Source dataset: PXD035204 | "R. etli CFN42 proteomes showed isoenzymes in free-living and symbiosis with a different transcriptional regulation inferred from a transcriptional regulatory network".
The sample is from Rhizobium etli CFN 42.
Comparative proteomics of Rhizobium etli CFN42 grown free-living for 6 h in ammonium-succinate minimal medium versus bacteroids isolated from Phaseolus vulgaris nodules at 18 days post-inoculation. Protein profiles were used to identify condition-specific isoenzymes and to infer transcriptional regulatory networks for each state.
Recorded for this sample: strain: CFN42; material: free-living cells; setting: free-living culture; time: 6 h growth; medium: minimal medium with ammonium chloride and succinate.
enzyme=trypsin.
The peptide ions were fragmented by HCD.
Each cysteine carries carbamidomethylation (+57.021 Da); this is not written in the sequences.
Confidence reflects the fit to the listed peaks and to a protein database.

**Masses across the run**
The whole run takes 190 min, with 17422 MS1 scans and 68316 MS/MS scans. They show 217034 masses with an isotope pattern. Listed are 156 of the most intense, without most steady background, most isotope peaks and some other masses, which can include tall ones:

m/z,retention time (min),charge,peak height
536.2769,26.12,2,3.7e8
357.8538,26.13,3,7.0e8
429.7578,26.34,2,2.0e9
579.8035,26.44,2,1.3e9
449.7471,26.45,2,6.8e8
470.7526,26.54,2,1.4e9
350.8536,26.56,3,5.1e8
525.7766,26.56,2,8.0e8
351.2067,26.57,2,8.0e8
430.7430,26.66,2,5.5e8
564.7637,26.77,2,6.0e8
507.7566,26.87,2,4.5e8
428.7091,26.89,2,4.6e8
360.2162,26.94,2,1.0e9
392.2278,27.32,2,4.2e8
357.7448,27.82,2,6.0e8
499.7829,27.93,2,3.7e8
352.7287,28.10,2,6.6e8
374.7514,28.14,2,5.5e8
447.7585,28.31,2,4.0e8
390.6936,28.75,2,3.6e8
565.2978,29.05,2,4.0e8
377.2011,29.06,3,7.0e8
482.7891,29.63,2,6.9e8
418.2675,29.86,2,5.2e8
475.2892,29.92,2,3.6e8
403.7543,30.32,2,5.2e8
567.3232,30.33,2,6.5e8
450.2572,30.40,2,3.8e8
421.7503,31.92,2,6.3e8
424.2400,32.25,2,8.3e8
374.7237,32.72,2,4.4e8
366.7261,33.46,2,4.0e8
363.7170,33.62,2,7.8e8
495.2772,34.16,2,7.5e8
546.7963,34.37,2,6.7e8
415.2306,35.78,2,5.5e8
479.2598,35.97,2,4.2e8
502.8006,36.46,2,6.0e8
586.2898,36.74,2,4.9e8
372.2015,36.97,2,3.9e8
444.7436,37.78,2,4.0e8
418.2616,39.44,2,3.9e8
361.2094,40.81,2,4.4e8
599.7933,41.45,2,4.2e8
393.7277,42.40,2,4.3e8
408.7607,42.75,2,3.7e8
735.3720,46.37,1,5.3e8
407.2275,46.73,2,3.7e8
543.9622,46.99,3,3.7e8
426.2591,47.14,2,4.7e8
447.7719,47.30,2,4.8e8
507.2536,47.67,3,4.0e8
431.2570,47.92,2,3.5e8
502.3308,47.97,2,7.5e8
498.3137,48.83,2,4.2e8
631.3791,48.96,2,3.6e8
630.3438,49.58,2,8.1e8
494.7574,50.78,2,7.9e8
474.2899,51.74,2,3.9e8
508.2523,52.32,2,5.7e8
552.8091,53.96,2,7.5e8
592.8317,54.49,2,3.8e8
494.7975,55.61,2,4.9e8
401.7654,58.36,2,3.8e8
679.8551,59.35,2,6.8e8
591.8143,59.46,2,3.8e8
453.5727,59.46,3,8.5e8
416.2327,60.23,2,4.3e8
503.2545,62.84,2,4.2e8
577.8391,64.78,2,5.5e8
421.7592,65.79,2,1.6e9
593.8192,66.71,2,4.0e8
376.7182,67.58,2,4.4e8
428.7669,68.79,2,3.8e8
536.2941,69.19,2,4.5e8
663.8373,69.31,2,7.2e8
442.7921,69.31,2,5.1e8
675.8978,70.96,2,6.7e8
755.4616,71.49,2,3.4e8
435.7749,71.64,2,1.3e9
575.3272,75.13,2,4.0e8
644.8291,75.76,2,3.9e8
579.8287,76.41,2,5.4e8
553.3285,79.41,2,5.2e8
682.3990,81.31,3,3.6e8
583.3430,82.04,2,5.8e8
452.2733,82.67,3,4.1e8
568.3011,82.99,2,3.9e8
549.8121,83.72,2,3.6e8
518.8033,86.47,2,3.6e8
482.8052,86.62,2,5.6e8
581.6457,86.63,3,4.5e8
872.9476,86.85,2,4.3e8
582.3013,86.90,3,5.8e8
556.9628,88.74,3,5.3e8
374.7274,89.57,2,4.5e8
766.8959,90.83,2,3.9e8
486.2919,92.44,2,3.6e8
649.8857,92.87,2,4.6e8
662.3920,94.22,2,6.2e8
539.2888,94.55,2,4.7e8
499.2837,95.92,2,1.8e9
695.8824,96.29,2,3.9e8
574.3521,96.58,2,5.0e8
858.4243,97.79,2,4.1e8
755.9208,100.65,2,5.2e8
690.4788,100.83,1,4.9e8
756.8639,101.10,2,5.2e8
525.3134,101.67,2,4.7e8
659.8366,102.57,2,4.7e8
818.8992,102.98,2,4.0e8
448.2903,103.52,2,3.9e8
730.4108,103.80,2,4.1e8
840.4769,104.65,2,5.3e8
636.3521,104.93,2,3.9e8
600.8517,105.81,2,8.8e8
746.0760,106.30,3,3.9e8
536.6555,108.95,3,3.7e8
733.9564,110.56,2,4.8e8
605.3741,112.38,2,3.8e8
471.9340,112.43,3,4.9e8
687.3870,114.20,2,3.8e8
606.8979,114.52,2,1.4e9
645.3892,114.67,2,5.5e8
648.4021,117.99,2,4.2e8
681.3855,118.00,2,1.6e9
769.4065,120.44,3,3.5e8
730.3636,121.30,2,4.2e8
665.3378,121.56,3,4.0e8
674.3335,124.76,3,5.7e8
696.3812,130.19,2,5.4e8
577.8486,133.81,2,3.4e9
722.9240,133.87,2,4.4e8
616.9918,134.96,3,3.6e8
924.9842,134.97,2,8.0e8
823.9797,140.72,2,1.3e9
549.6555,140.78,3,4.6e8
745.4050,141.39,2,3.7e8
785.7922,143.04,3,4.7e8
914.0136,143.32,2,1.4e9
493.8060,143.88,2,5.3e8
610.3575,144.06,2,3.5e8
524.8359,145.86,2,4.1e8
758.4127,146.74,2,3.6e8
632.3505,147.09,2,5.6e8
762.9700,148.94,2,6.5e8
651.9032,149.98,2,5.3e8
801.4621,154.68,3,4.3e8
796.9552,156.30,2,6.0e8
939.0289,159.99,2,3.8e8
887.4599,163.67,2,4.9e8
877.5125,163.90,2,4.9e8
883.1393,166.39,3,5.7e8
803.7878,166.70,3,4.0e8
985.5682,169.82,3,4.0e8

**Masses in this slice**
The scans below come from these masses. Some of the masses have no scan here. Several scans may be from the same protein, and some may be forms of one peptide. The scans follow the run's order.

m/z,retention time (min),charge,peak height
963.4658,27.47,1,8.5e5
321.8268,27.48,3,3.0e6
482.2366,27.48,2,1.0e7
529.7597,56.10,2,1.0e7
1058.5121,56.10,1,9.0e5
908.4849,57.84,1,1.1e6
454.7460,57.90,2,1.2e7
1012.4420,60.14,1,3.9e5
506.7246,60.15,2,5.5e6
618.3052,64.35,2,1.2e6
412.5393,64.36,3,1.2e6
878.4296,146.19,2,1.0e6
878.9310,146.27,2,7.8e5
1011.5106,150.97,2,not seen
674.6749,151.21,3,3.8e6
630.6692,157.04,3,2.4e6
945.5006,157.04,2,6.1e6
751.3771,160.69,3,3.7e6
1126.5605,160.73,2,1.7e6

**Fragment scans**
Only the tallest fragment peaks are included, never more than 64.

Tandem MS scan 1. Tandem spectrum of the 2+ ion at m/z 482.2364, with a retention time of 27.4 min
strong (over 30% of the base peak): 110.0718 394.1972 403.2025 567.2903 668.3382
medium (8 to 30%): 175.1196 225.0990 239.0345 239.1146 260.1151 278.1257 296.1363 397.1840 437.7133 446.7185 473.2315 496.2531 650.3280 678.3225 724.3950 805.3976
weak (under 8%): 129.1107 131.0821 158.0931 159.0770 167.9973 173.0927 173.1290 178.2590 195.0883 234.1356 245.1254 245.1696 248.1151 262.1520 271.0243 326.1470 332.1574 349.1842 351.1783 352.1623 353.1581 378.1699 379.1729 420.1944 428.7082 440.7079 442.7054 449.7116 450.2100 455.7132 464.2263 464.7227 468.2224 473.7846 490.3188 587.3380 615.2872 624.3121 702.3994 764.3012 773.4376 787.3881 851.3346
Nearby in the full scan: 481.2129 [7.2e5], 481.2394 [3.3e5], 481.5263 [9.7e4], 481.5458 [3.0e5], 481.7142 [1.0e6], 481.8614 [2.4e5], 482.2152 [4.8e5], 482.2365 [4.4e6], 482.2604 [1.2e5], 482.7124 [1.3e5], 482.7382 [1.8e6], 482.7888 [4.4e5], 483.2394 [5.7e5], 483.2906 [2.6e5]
Best match: ASHTAFSSR (confidence 0.99)
Marked peaks: 668.3382 -> y6+ | 394.1972 -> y7-H2O++ | 567.2903 -> y5+ | 403.2025 -> y7++ | 110.0718 -> Imm-H | 473.2315 -> parent-H2O++ | 496.2531 -> y4+ | 437.7133 -> y8-H2O++ | 296.1363 -> b3+ | 278.1257 -> b3-H2O+ | 239.1146 -> int(HT) | 225.0990 -> int(SH) | 446.7185 -> y8++ | 805.3976 -> y7+ | 650.3280 -> y6-H2O+ | 175.1196 -> y1+ | 397.1840 -> b4+ | 349.1842 -> y3+ | 379.1729 -> b4-H2O+ | 450.2100 -> b5-H2O+ | 159.0770 -> b2+ | 787.3881 -> y7-H2O+ | 332.1574 -> y3-NH3+ | 131.0821 -> a2+ | 158.0931 -> y1-NH3+ | 245.1254 -> y2-NH3+ | 468.2224 -> b5+ | 326.1470 -> int(SHT) | 262.1520 -> y2+ | 615.2872 -> b6+ | 173.0927 -> int(TA)

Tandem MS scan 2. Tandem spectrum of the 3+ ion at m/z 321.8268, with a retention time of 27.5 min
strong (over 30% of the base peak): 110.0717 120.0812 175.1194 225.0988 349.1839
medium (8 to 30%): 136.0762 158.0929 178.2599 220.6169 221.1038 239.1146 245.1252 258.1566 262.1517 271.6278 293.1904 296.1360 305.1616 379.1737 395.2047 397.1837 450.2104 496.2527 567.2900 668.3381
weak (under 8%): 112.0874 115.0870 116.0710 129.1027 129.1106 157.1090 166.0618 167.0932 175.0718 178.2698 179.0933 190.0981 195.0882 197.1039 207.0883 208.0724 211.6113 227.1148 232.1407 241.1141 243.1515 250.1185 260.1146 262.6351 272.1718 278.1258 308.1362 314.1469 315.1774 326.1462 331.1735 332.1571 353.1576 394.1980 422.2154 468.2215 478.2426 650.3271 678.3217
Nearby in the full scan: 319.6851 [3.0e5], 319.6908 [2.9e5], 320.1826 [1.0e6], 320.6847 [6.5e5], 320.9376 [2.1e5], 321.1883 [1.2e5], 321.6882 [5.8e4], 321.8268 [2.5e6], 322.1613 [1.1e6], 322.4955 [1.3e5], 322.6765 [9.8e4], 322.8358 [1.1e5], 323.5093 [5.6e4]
The same neutral mass as scan 1, in a different charge state and at about the same time. Recurring here: scan 1's b4+, b5+, y1+, y2+, y3+, y4+, y5+ and y6+.
Best match: ASHTAFSSR (confidence 0.99)
Marked peaks: 120.0812 -> Imm-F | 349.1839 -> y3+ | 175.1194 -> y1+ | 110.0717 -> Imm-H | 225.0988 -> int(SH) | 262.1517 -> y2+ | 158.0929 -> y1-NH3+ | 668.3381 -> y6+ | 379.1737 -> b4-H2O+ | 496.2527 -> y4+ | 567.2900 -> y5+ | 450.2104 -> b5-H2O+ | 397.1837 -> b4+ | 245.1252 -> y2-NH3+ | 296.1360 -> b3+ | 221.1038 -> int(HT-H2O) | 239.1146 -> int(HT) | 332.1571 -> y3-NH3+ | 331.1735 -> y3-H2O+ | 197.1039 -> int(SH-CO) | 650.3271 -> y6-H2O+ | 278.1258 -> b3-H2O+ | 326.1462 -> int(SHT) | 112.0874 -> Imm-R-NH3 | 207.0883 -> int(SH-H2O) | 468.2215 -> b5+ | 308.1362 -> int(SHT-H2O) | 175.0718 -> int(SS) | 478.2426 -> y4-H2O+ | 394.1980 -> y7-H2O++ | 157.1090 -> y1-H2O+

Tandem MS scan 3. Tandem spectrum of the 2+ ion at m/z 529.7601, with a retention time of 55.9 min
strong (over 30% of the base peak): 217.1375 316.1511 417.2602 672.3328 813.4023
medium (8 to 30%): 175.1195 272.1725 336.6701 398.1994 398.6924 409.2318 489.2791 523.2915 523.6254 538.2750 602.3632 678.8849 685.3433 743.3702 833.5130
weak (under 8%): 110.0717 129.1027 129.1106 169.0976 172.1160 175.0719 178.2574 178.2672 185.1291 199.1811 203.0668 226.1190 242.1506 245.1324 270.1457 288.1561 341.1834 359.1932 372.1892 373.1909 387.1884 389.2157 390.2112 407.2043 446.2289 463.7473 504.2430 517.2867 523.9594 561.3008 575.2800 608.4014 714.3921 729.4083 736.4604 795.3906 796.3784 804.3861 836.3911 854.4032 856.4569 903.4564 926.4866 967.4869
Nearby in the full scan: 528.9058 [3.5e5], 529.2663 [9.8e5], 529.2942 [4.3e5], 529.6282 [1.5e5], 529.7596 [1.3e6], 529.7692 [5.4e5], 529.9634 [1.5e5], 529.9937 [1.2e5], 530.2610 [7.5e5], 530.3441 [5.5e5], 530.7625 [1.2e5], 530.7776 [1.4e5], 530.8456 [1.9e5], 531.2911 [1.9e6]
Best match: SDLAPADVDR (confidence 0.99)
Marked peaks: 672.3328 -> y6+ | 316.1511 -> b3+ | 336.6701 -> y6++ | 743.3702 -> y7+ | 175.1195 -> y1+ | 203.0668 -> b2+ | 389.2157 -> y3+ | 387.1884 -> b4+ | 856.4569 -> y8+ | 575.2800 -> y5+ | 504.2430 -> y4+ | 288.1561 -> a3+ | 372.1892 -> y7++ | 175.0719 -> a2+ | 359.1932 -> a4+

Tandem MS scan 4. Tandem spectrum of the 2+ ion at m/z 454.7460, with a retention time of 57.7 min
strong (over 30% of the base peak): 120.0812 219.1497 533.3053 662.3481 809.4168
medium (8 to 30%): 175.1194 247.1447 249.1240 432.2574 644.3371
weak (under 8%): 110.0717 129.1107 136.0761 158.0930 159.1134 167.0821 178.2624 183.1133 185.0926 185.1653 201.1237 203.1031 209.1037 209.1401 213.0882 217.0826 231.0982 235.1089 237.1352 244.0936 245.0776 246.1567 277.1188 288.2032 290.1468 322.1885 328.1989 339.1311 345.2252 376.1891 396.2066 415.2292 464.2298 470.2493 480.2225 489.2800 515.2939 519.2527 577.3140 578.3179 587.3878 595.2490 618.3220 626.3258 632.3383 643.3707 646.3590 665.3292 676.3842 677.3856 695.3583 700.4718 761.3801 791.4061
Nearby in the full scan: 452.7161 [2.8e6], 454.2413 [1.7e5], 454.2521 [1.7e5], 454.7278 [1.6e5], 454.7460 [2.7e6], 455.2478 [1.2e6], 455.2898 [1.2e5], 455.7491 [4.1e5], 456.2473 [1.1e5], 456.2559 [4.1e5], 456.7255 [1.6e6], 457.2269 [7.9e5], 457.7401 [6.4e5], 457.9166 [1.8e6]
Best match: VFETSGIR (confidence 0.99)
Marked peaks: 662.3481 -> y6+ | 219.1497 -> a2+ | 120.0812 -> Imm-F | 809.4168 -> y7+ | 533.3053 -> y5+ | 247.1447 -> b2+ | 644.3371 -> y6-H2O+ | 175.1194 -> y1+ | 432.2574 -> y4+ | 249.1240 -> int(FE-CO) | 277.1188 -> int(FE) | 231.0982 -> int(ET) | 345.2252 -> y3+ | 203.1031 -> int(ET-CO) | 396.2066 -> y7-H2O++ | 791.4061 -> y7-H2O+ | 415.2292 -> y4-NH3+ | 158.0930 -> y1-NH3+ | 515.2939 -> y5-H2O+ | 328.1989 -> y3-NH3+ | 376.1891 -> b3+ | 288.2032 -> y2+ | 213.0882 -> int(ET-H2O)

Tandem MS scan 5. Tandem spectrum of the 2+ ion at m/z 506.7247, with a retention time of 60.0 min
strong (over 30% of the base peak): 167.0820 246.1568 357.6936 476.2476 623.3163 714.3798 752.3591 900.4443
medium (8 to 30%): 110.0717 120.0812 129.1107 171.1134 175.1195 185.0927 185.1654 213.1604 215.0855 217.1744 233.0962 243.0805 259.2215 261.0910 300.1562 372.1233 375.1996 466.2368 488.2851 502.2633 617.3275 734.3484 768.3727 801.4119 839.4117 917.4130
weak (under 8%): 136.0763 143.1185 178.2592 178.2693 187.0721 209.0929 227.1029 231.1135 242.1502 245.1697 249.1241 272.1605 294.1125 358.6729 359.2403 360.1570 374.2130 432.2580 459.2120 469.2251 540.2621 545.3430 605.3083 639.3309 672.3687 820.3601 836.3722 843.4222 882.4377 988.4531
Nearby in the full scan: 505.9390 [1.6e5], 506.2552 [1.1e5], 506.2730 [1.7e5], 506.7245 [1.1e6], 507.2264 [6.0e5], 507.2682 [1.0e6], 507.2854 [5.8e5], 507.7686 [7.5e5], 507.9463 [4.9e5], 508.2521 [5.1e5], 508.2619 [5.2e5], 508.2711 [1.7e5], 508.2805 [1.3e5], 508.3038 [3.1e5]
Best match: EMEFTEAR (confidence 0.99)
Marked peaks: 476.2476 -> y4+ | 623.3163 -> y5+ | 752.3591 -> y6+ | 246.1568 -> y2+ | 233.0962 -> a2+ | 175.1195 -> y1+ | 375.1996 -> y3+ | 120.0812 -> Imm-F | 734.3484 -> y6-H2O+ | 243.0805 -> b2-H2O+ | 372.1233 -> b3-H2O+ | 261.0910 -> b2+ | 605.3083 -> y5-H2O+

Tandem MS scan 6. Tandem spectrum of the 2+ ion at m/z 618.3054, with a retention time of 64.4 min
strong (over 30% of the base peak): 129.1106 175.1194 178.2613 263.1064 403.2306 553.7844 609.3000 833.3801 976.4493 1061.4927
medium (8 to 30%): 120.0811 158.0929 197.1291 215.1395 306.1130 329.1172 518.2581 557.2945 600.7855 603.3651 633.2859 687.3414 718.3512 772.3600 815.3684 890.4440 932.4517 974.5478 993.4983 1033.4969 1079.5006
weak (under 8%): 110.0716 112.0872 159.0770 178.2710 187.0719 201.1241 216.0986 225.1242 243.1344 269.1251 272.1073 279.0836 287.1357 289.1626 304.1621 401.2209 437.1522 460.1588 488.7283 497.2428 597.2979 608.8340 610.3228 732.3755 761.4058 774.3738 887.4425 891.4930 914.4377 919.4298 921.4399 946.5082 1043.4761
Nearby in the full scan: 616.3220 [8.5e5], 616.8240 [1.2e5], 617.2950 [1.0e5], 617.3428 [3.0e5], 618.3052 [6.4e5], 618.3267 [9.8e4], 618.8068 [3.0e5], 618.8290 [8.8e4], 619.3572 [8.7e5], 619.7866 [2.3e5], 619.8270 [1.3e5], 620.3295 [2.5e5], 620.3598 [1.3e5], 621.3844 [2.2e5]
Best match: ELGFRDDVER (confidence 0.99)
Marked peaks: 609.3000 -> parent-H2O++ | 175.1194 -> y1+ | 833.3801 -> b7+ | 403.2306 -> y3+ | 553.7844 -> y9++ | 1061.4927 -> b9+ | 976.4493 -> y8-NH3+ | 215.1395 -> a2+ | 518.2581 -> y4+ | 718.3512 -> b6+ | 815.3684 -> b7-H2O+ | 633.2859 -> y5+ | 772.3600 -> y6-NH3+ | 932.4517 -> b8+ | 1033.4969 -> a9+ | 120.0811 -> Imm-F | 158.0929 -> y1-NH3+ | 1043.4761 -> b9-H2O+ | 243.1344 -> b2+ | 914.4377 -> b8-H2O+ | 287.1357 -> y2-NH3+ | 225.1242 -> b2-H2O+ | 304.1621 -> y2+ | 488.7283 -> y8-NH3++ | 112.0872 -> Imm-R-NH3 | 497.2428 -> y8++ | 919.4298 -> y7-NH3+

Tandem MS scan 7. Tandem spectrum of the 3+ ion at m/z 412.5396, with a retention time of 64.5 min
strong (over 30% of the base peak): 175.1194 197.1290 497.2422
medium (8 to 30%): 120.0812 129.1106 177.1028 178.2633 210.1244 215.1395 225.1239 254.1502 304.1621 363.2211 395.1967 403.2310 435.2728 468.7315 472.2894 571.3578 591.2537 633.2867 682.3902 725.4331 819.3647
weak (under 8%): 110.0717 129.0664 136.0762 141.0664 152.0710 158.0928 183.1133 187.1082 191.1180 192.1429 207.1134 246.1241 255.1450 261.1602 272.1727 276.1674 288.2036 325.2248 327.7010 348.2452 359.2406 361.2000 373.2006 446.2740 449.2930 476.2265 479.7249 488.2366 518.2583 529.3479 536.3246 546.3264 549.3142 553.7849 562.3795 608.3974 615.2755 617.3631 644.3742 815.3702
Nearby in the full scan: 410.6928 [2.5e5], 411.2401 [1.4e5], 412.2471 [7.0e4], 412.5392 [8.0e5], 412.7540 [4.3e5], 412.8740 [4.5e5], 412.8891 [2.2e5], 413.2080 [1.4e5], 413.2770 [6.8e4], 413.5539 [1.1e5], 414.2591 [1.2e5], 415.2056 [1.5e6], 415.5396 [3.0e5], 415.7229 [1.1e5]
Same neutral mass as scan 6, in a different charge state and at about the same time. Recurring here: that scan's y1+, y2+, y3+, y4+, y5+, y8++ and y9++.
Best match: ELGFRDDVER (confidence 0.99)
Marked peaks: 497.2422 -> y8++ | 175.1194 -> y1+ | 120.0812 -> Imm-F | 395.1967 -> y6++ | 403.2310 -> y3+ | 215.1395 -> a2+ | 468.7315 -> y7++ | 304.1621 -> y2+ | 225.1239 -> b2-H2O+ | 633.2867 -> y5+ | 158.0928 -> y1-NH3+ | 518.2583 -> y4+ | 488.2366 -> y8-H2O++ | 553.7849 -> y9++ | 815.3702 -> b7-H2O+ | 476.2265 -> int(GFRD) | 361.2000 -> int(GFR) | 615.2755 -> y5-H2O+

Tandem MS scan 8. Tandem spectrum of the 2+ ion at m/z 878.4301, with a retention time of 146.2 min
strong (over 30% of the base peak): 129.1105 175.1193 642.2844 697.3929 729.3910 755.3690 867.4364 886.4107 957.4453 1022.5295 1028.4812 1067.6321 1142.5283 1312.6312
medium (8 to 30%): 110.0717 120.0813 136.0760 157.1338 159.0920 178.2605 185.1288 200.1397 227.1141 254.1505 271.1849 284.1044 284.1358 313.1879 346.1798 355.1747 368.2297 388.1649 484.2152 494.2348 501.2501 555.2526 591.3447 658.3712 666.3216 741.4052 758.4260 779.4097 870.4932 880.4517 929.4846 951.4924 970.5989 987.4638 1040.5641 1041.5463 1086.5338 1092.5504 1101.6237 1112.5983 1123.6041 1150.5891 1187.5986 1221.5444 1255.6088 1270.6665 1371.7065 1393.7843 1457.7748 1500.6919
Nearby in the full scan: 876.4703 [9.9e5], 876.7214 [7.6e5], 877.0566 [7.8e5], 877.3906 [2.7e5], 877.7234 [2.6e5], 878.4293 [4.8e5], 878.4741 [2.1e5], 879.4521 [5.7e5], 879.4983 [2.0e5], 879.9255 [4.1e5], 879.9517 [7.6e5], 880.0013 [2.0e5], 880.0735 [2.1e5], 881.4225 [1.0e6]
Best match: ALAGMGINAAMLSAEAGHA (confidence 0.99)
Marked peaks: 1142.5283 -> y12+ | 1312.6312 -> y14+ | 957.4453 -> y10+ | 886.4107 -> y9+ | 642.2844 -> y7+ | 755.3690 -> y8+ | 1028.4812 -> y11+ | 157.1338 -> a2+ | 185.1288 -> b2+ | 501.2501 -> b6+ | 355.1747 -> y4+ | 284.1358 -> y3+ | 313.1879 -> b4+ | 227.1141 -> y2+ | 1255.6088 -> y13+ | 555.2526 -> y6+ | 484.2152 -> y5+ | 110.0717 -> Imm-H | 1500.6919 -> y16+ | 388.1649 -> int(NAAM)

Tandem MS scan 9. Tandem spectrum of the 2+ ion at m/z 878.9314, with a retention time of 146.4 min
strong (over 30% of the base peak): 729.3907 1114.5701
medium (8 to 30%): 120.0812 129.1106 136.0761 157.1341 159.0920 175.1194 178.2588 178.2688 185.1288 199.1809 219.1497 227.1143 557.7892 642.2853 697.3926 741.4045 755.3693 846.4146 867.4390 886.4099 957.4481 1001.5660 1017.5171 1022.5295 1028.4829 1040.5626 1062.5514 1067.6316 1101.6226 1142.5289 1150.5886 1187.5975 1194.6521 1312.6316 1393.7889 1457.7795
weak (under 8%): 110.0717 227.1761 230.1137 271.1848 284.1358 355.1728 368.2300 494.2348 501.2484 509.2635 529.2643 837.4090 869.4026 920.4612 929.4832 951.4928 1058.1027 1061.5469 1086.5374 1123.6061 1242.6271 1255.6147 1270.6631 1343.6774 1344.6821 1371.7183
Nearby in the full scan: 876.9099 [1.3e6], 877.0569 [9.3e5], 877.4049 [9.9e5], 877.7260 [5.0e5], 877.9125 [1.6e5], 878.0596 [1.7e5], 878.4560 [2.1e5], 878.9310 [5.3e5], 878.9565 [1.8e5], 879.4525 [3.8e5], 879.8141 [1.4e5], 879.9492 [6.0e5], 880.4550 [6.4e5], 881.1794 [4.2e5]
Best match: ALAGMGINAAMLSAEAGHA with an M+1 precursor (confidence 0.99)
Marked peaks: 1114.5701 -> b12+ | 1142.5289 -> y12+ | 1312.6316 -> y14+ | 957.4481 -> y10+ | 886.4099 -> y9+ | 642.2853 -> y7+ | 1028.4829 -> y11+ | 755.3693 -> y8+ | 157.1341 -> a2+ | 227.1143 -> y2+ | 185.1288 -> b2+ | 355.1728 -> y4+ | 110.0717 -> Imm-H | 501.2484 -> b6+ | 1255.6147 -> y13+ | 284.1358 -> y3+

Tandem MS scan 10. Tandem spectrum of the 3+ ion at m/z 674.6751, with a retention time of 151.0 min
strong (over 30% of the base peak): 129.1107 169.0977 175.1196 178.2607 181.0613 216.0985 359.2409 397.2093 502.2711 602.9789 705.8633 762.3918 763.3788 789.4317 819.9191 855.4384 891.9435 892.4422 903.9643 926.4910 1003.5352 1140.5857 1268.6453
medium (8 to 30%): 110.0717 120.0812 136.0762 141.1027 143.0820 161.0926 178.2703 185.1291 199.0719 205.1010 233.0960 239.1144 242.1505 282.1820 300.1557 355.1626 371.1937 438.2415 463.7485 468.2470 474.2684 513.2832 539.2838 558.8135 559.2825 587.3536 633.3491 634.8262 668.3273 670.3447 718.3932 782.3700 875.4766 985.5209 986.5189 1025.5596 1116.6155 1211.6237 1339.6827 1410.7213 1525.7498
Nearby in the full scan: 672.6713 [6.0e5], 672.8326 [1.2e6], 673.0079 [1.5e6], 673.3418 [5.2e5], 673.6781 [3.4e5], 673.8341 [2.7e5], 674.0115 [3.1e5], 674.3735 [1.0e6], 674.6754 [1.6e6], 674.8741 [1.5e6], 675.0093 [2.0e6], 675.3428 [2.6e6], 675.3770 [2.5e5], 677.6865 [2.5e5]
Best match: SQPAIDAAGADVHAMIDAIR (confidence 0.99)
Marked peaks: 903.9643 -> y18++ | 216.0985 -> b2+ | 763.3788 -> y15++ | 169.0977 -> int(PA) | 819.9191 -> y16++ | 926.4910 -> y8+ | 1268.6453 -> y12+ | 789.4317 -> y7+ | 602.9789 -> y18+++ | 397.2093 -> int(PAID) | 705.8633 -> y14++ | 855.4384 -> y17++ | 359.2409 -> y3+ | 175.1196 -> y1+ | 1140.5857 -> y10+ | 718.3932 -> y6+ | 634.8262 -> y12++ | 1339.6827 -> y13+ | 141.1027 -> int(PA-CO) | 670.3447 -> y13++ | 1025.5596 -> y9+ | 282.1820 -> int(PAI) | 110.0717 -> Imm-H | 513.2832 -> y9++ | 463.7485 -> y8++ | 468.2470 -> int(PAIDA) | 1211.6237 -> y11+ | 474.2684 -> y4+ | 1525.7498 -> y15+ | 185.1291 -> int(AI) | 1410.7213 -> y14+ | 199.0719 -> b2-NH3+ | 587.3536 -> y5+ | 539.2838 -> int(PAIDAA) | 371.1937 -> int(AIDA) | 143.0820 -> int(AA) | 300.1557 -> int(AID)

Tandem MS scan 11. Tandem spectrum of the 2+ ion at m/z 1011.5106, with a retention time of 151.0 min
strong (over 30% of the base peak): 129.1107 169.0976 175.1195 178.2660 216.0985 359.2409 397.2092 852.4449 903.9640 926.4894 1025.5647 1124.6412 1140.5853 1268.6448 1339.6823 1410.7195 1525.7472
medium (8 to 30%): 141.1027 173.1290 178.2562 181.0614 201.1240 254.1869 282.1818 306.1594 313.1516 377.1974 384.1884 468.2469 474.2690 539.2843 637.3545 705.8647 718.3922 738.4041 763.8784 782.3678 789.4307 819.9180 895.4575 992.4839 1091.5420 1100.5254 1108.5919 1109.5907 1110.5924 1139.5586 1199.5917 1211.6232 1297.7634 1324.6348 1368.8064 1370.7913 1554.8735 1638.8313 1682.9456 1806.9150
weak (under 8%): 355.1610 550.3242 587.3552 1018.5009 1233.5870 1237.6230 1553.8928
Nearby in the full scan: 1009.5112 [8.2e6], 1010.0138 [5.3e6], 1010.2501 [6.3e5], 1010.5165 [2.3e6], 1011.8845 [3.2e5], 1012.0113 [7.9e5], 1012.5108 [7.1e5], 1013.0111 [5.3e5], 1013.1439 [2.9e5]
The same neutral mass as scan 10, in a different charge state and at about the same time. Shared peaks include scan 10's y11+, y12+, y13+, y14+, y14++, y15+, y16++ and y18++.
Best match: SQPAIDAAGADVHAMIDAIR (confidence 0.99)
Marked peaks: 903.9640 -> y18++ | 1268.6448 -> y12+ | 1025.5647 -> y9+ | 1525.7472 -> y15+ | 1339.6823 -> y13+ | 397.2092 -> int(PAID) | 216.0985 -> b2+ | 175.1195 -> y1+ | 1410.7195 -> y14+ | 926.4894 -> y8+ | 359.2409 -> y3+ | 1140.5853 -> y10+ | 169.0976 -> int(PA) | 282.1818 -> int(PAI) | 384.1884 -> b4+ | 789.4307 -> y7+ | 1211.6232 -> y11+ | 718.3922 -> y6+ | 1806.9150 -> y18+ | 1638.8313 -> y16+ | 468.2469 -> int(PAIDA) | 819.9180 -> y16++ | 705.8647 -> y14++ | 539.2843 -> int(PAIDAA) | 474.2690 -> y4+ | 141.1027 -> int(PA-CO) | 895.4575 -> y18-NH3++ | 313.1516 -> b3+ | 587.3552 -> y5+ | 1233.5870 -> b13+

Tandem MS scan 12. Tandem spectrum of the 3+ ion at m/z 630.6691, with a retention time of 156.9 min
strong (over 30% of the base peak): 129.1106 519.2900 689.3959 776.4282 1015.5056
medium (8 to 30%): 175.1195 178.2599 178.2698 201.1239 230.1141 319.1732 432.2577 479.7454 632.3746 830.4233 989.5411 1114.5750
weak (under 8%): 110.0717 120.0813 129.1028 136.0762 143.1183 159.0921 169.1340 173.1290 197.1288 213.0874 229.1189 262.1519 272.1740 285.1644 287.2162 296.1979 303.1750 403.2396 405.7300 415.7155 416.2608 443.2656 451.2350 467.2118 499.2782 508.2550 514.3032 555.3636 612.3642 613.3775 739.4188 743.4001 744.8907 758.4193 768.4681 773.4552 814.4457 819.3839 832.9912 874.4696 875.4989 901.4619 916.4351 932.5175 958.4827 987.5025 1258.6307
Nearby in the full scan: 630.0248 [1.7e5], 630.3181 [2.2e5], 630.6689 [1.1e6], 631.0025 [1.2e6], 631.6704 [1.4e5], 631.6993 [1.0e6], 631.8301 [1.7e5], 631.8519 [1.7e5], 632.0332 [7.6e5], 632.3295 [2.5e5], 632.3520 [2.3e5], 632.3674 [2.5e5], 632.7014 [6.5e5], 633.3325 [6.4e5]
Best match: VPVFGLGCAGGVSGLSIGSR (confidence 0.98)
Marked peaks: 776.4282 -> y8+ | 1015.5056 -> b11+ | 689.3959 -> y7+ | 519.2900 -> y5+ | 319.1732 -> y3+ | 432.2577 -> y4+ | 175.1195 -> y1+ | 632.3746 -> y6+ | 830.4233 -> b8+ | 989.5411 -> y11+ | 1114.5750 -> b12+ | 201.1239 -> int(LS) | 120.0813 -> Imm-F | 901.4619 -> b9+ | 958.4827 -> b10+ | 875.4989 -> y9+ | 758.4193 -> y8-H2O+ | 932.5175 -> y10+ | 613.3775 -> b6+ | 197.1288 -> b2+ | 1258.6307 -> b14+ | 169.1340 -> a2+ | 173.1290 -> int(LS-CO) | 262.1519 -> y2+ | 443.2656 -> b4+ | 514.3032 -> int(PVFGL) | 296.1979 -> b3+

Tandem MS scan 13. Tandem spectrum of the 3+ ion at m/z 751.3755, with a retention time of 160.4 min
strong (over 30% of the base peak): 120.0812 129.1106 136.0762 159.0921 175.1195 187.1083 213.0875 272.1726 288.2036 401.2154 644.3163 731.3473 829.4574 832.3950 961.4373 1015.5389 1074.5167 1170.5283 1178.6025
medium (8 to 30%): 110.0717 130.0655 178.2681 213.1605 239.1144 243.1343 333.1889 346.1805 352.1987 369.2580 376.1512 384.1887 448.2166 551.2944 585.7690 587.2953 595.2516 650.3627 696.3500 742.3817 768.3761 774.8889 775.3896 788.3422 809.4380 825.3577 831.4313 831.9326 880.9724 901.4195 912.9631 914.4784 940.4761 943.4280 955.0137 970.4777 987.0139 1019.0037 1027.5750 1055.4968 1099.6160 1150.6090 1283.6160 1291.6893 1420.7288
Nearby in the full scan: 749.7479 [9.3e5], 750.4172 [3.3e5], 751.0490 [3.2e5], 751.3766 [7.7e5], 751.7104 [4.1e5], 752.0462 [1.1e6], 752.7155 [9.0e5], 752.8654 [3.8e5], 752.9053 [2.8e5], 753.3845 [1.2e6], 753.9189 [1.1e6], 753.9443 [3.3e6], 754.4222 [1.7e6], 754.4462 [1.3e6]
Best match: YAVRPIEWYLETSGWPER (confidence 0.99)
Marked peaks: 1015.5389 -> b8+ | 1178.6025 -> b9+ | 961.4373 -> y8+ | 136.0762 -> Imm-Y | 832.3950 -> y7+ | 175.1195 -> y1+ | 829.4574 -> b7+ | 159.0921 -> Imm-W | 644.3163 -> y5+ | 401.2154 -> y3+ | 731.3473 -> y6+ | 1074.5167 -> y9+ | 943.4280 -> y8-H2O+ | 1150.6090 -> a9+ | 587.2953 -> y4+ | 1291.6893 -> b10+ | 243.1343 -> int(IE) | 1420.7288 -> b11+ | 384.1887 -> y3-NH3+

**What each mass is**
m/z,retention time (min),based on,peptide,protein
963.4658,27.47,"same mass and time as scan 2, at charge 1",ASHTAFSSR,Probable chalcone synthase protein (Q8KKV3)
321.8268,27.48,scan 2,ASHTAFSSR,Probable chalcone synthase protein (Q8KKV3)
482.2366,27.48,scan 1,ASHTAFSSR,Probable chalcone synthase protein (Q8KKV3)
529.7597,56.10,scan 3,SDLAPADVDR,Probable chalcone synthase protein (Q8KKV3)
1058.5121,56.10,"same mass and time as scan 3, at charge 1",SDLAPADVDR,Probable chalcone synthase protein (Q8KKV3)
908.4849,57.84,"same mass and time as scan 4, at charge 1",VFETSGIR,Probable chalcone synthase protein (Q8KKV3)
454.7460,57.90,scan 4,VFETSGIR,Probable chalcone synthase protein (Q8KKV3)
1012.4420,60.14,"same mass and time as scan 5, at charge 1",EMEFTEAR,cinA1
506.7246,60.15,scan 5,EMEFTEAR,cinA1
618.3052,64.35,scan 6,ELGFRDDVER,Probable chalcone synthase protein (Q8KKV3)
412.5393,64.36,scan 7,ELGFRDDVER,Probable chalcone synthase protein (Q8KKV3)
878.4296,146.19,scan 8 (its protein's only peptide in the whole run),ALAGMGINAAMLSAEAGHA,RHE_CH00966 (rests on one peptide)
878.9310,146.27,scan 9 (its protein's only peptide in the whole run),ALAGMGINAAMLSAEAGHA with an M+1 precursor,RHE_CH00966 (rests on one peptide)
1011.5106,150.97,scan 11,SQPAIDAAGADVHAMIDAIR,cinA1
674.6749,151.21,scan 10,SQPAIDAAGADVHAMIDAIR,cinA1
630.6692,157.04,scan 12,VPVFGLGCAGGVSGLSIGSR,Probable chalcone synthase protein (Q8KKV3)
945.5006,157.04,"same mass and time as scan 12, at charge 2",VPVFGLGCAGGVSGLSIGSR,Probable chalcone synthase protein (Q8KKV3)
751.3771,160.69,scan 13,YAVRPIEWYLETSGWPER,Probable chalcone synthase protein (Q8KKV3)
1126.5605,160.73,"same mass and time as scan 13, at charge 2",YAVRPIEWYLETSGWPER,Probable chalcone synthase protein (Q8KKV3)

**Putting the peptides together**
- Scans 1, 2, 3, 4, 6, 7, 12 and 13: 6 peptides of Probable chalcone synthase protein (RHE_PD00024, Q8KKV3). These scans cover residues 27-35, 45-52, 55-72, 125-154 and 262-271 of its 350 residues.
- Scans 5, 10 and 11: 2 peptides of Competence-damage associated protein (Nucleotide-utilizing enzyme related tomolybdopterin-biosynthesis enzyme MoeA) (cinA1, Q2K9D5). These scans cover residues 113-120 and 226-245 of its 258 residues.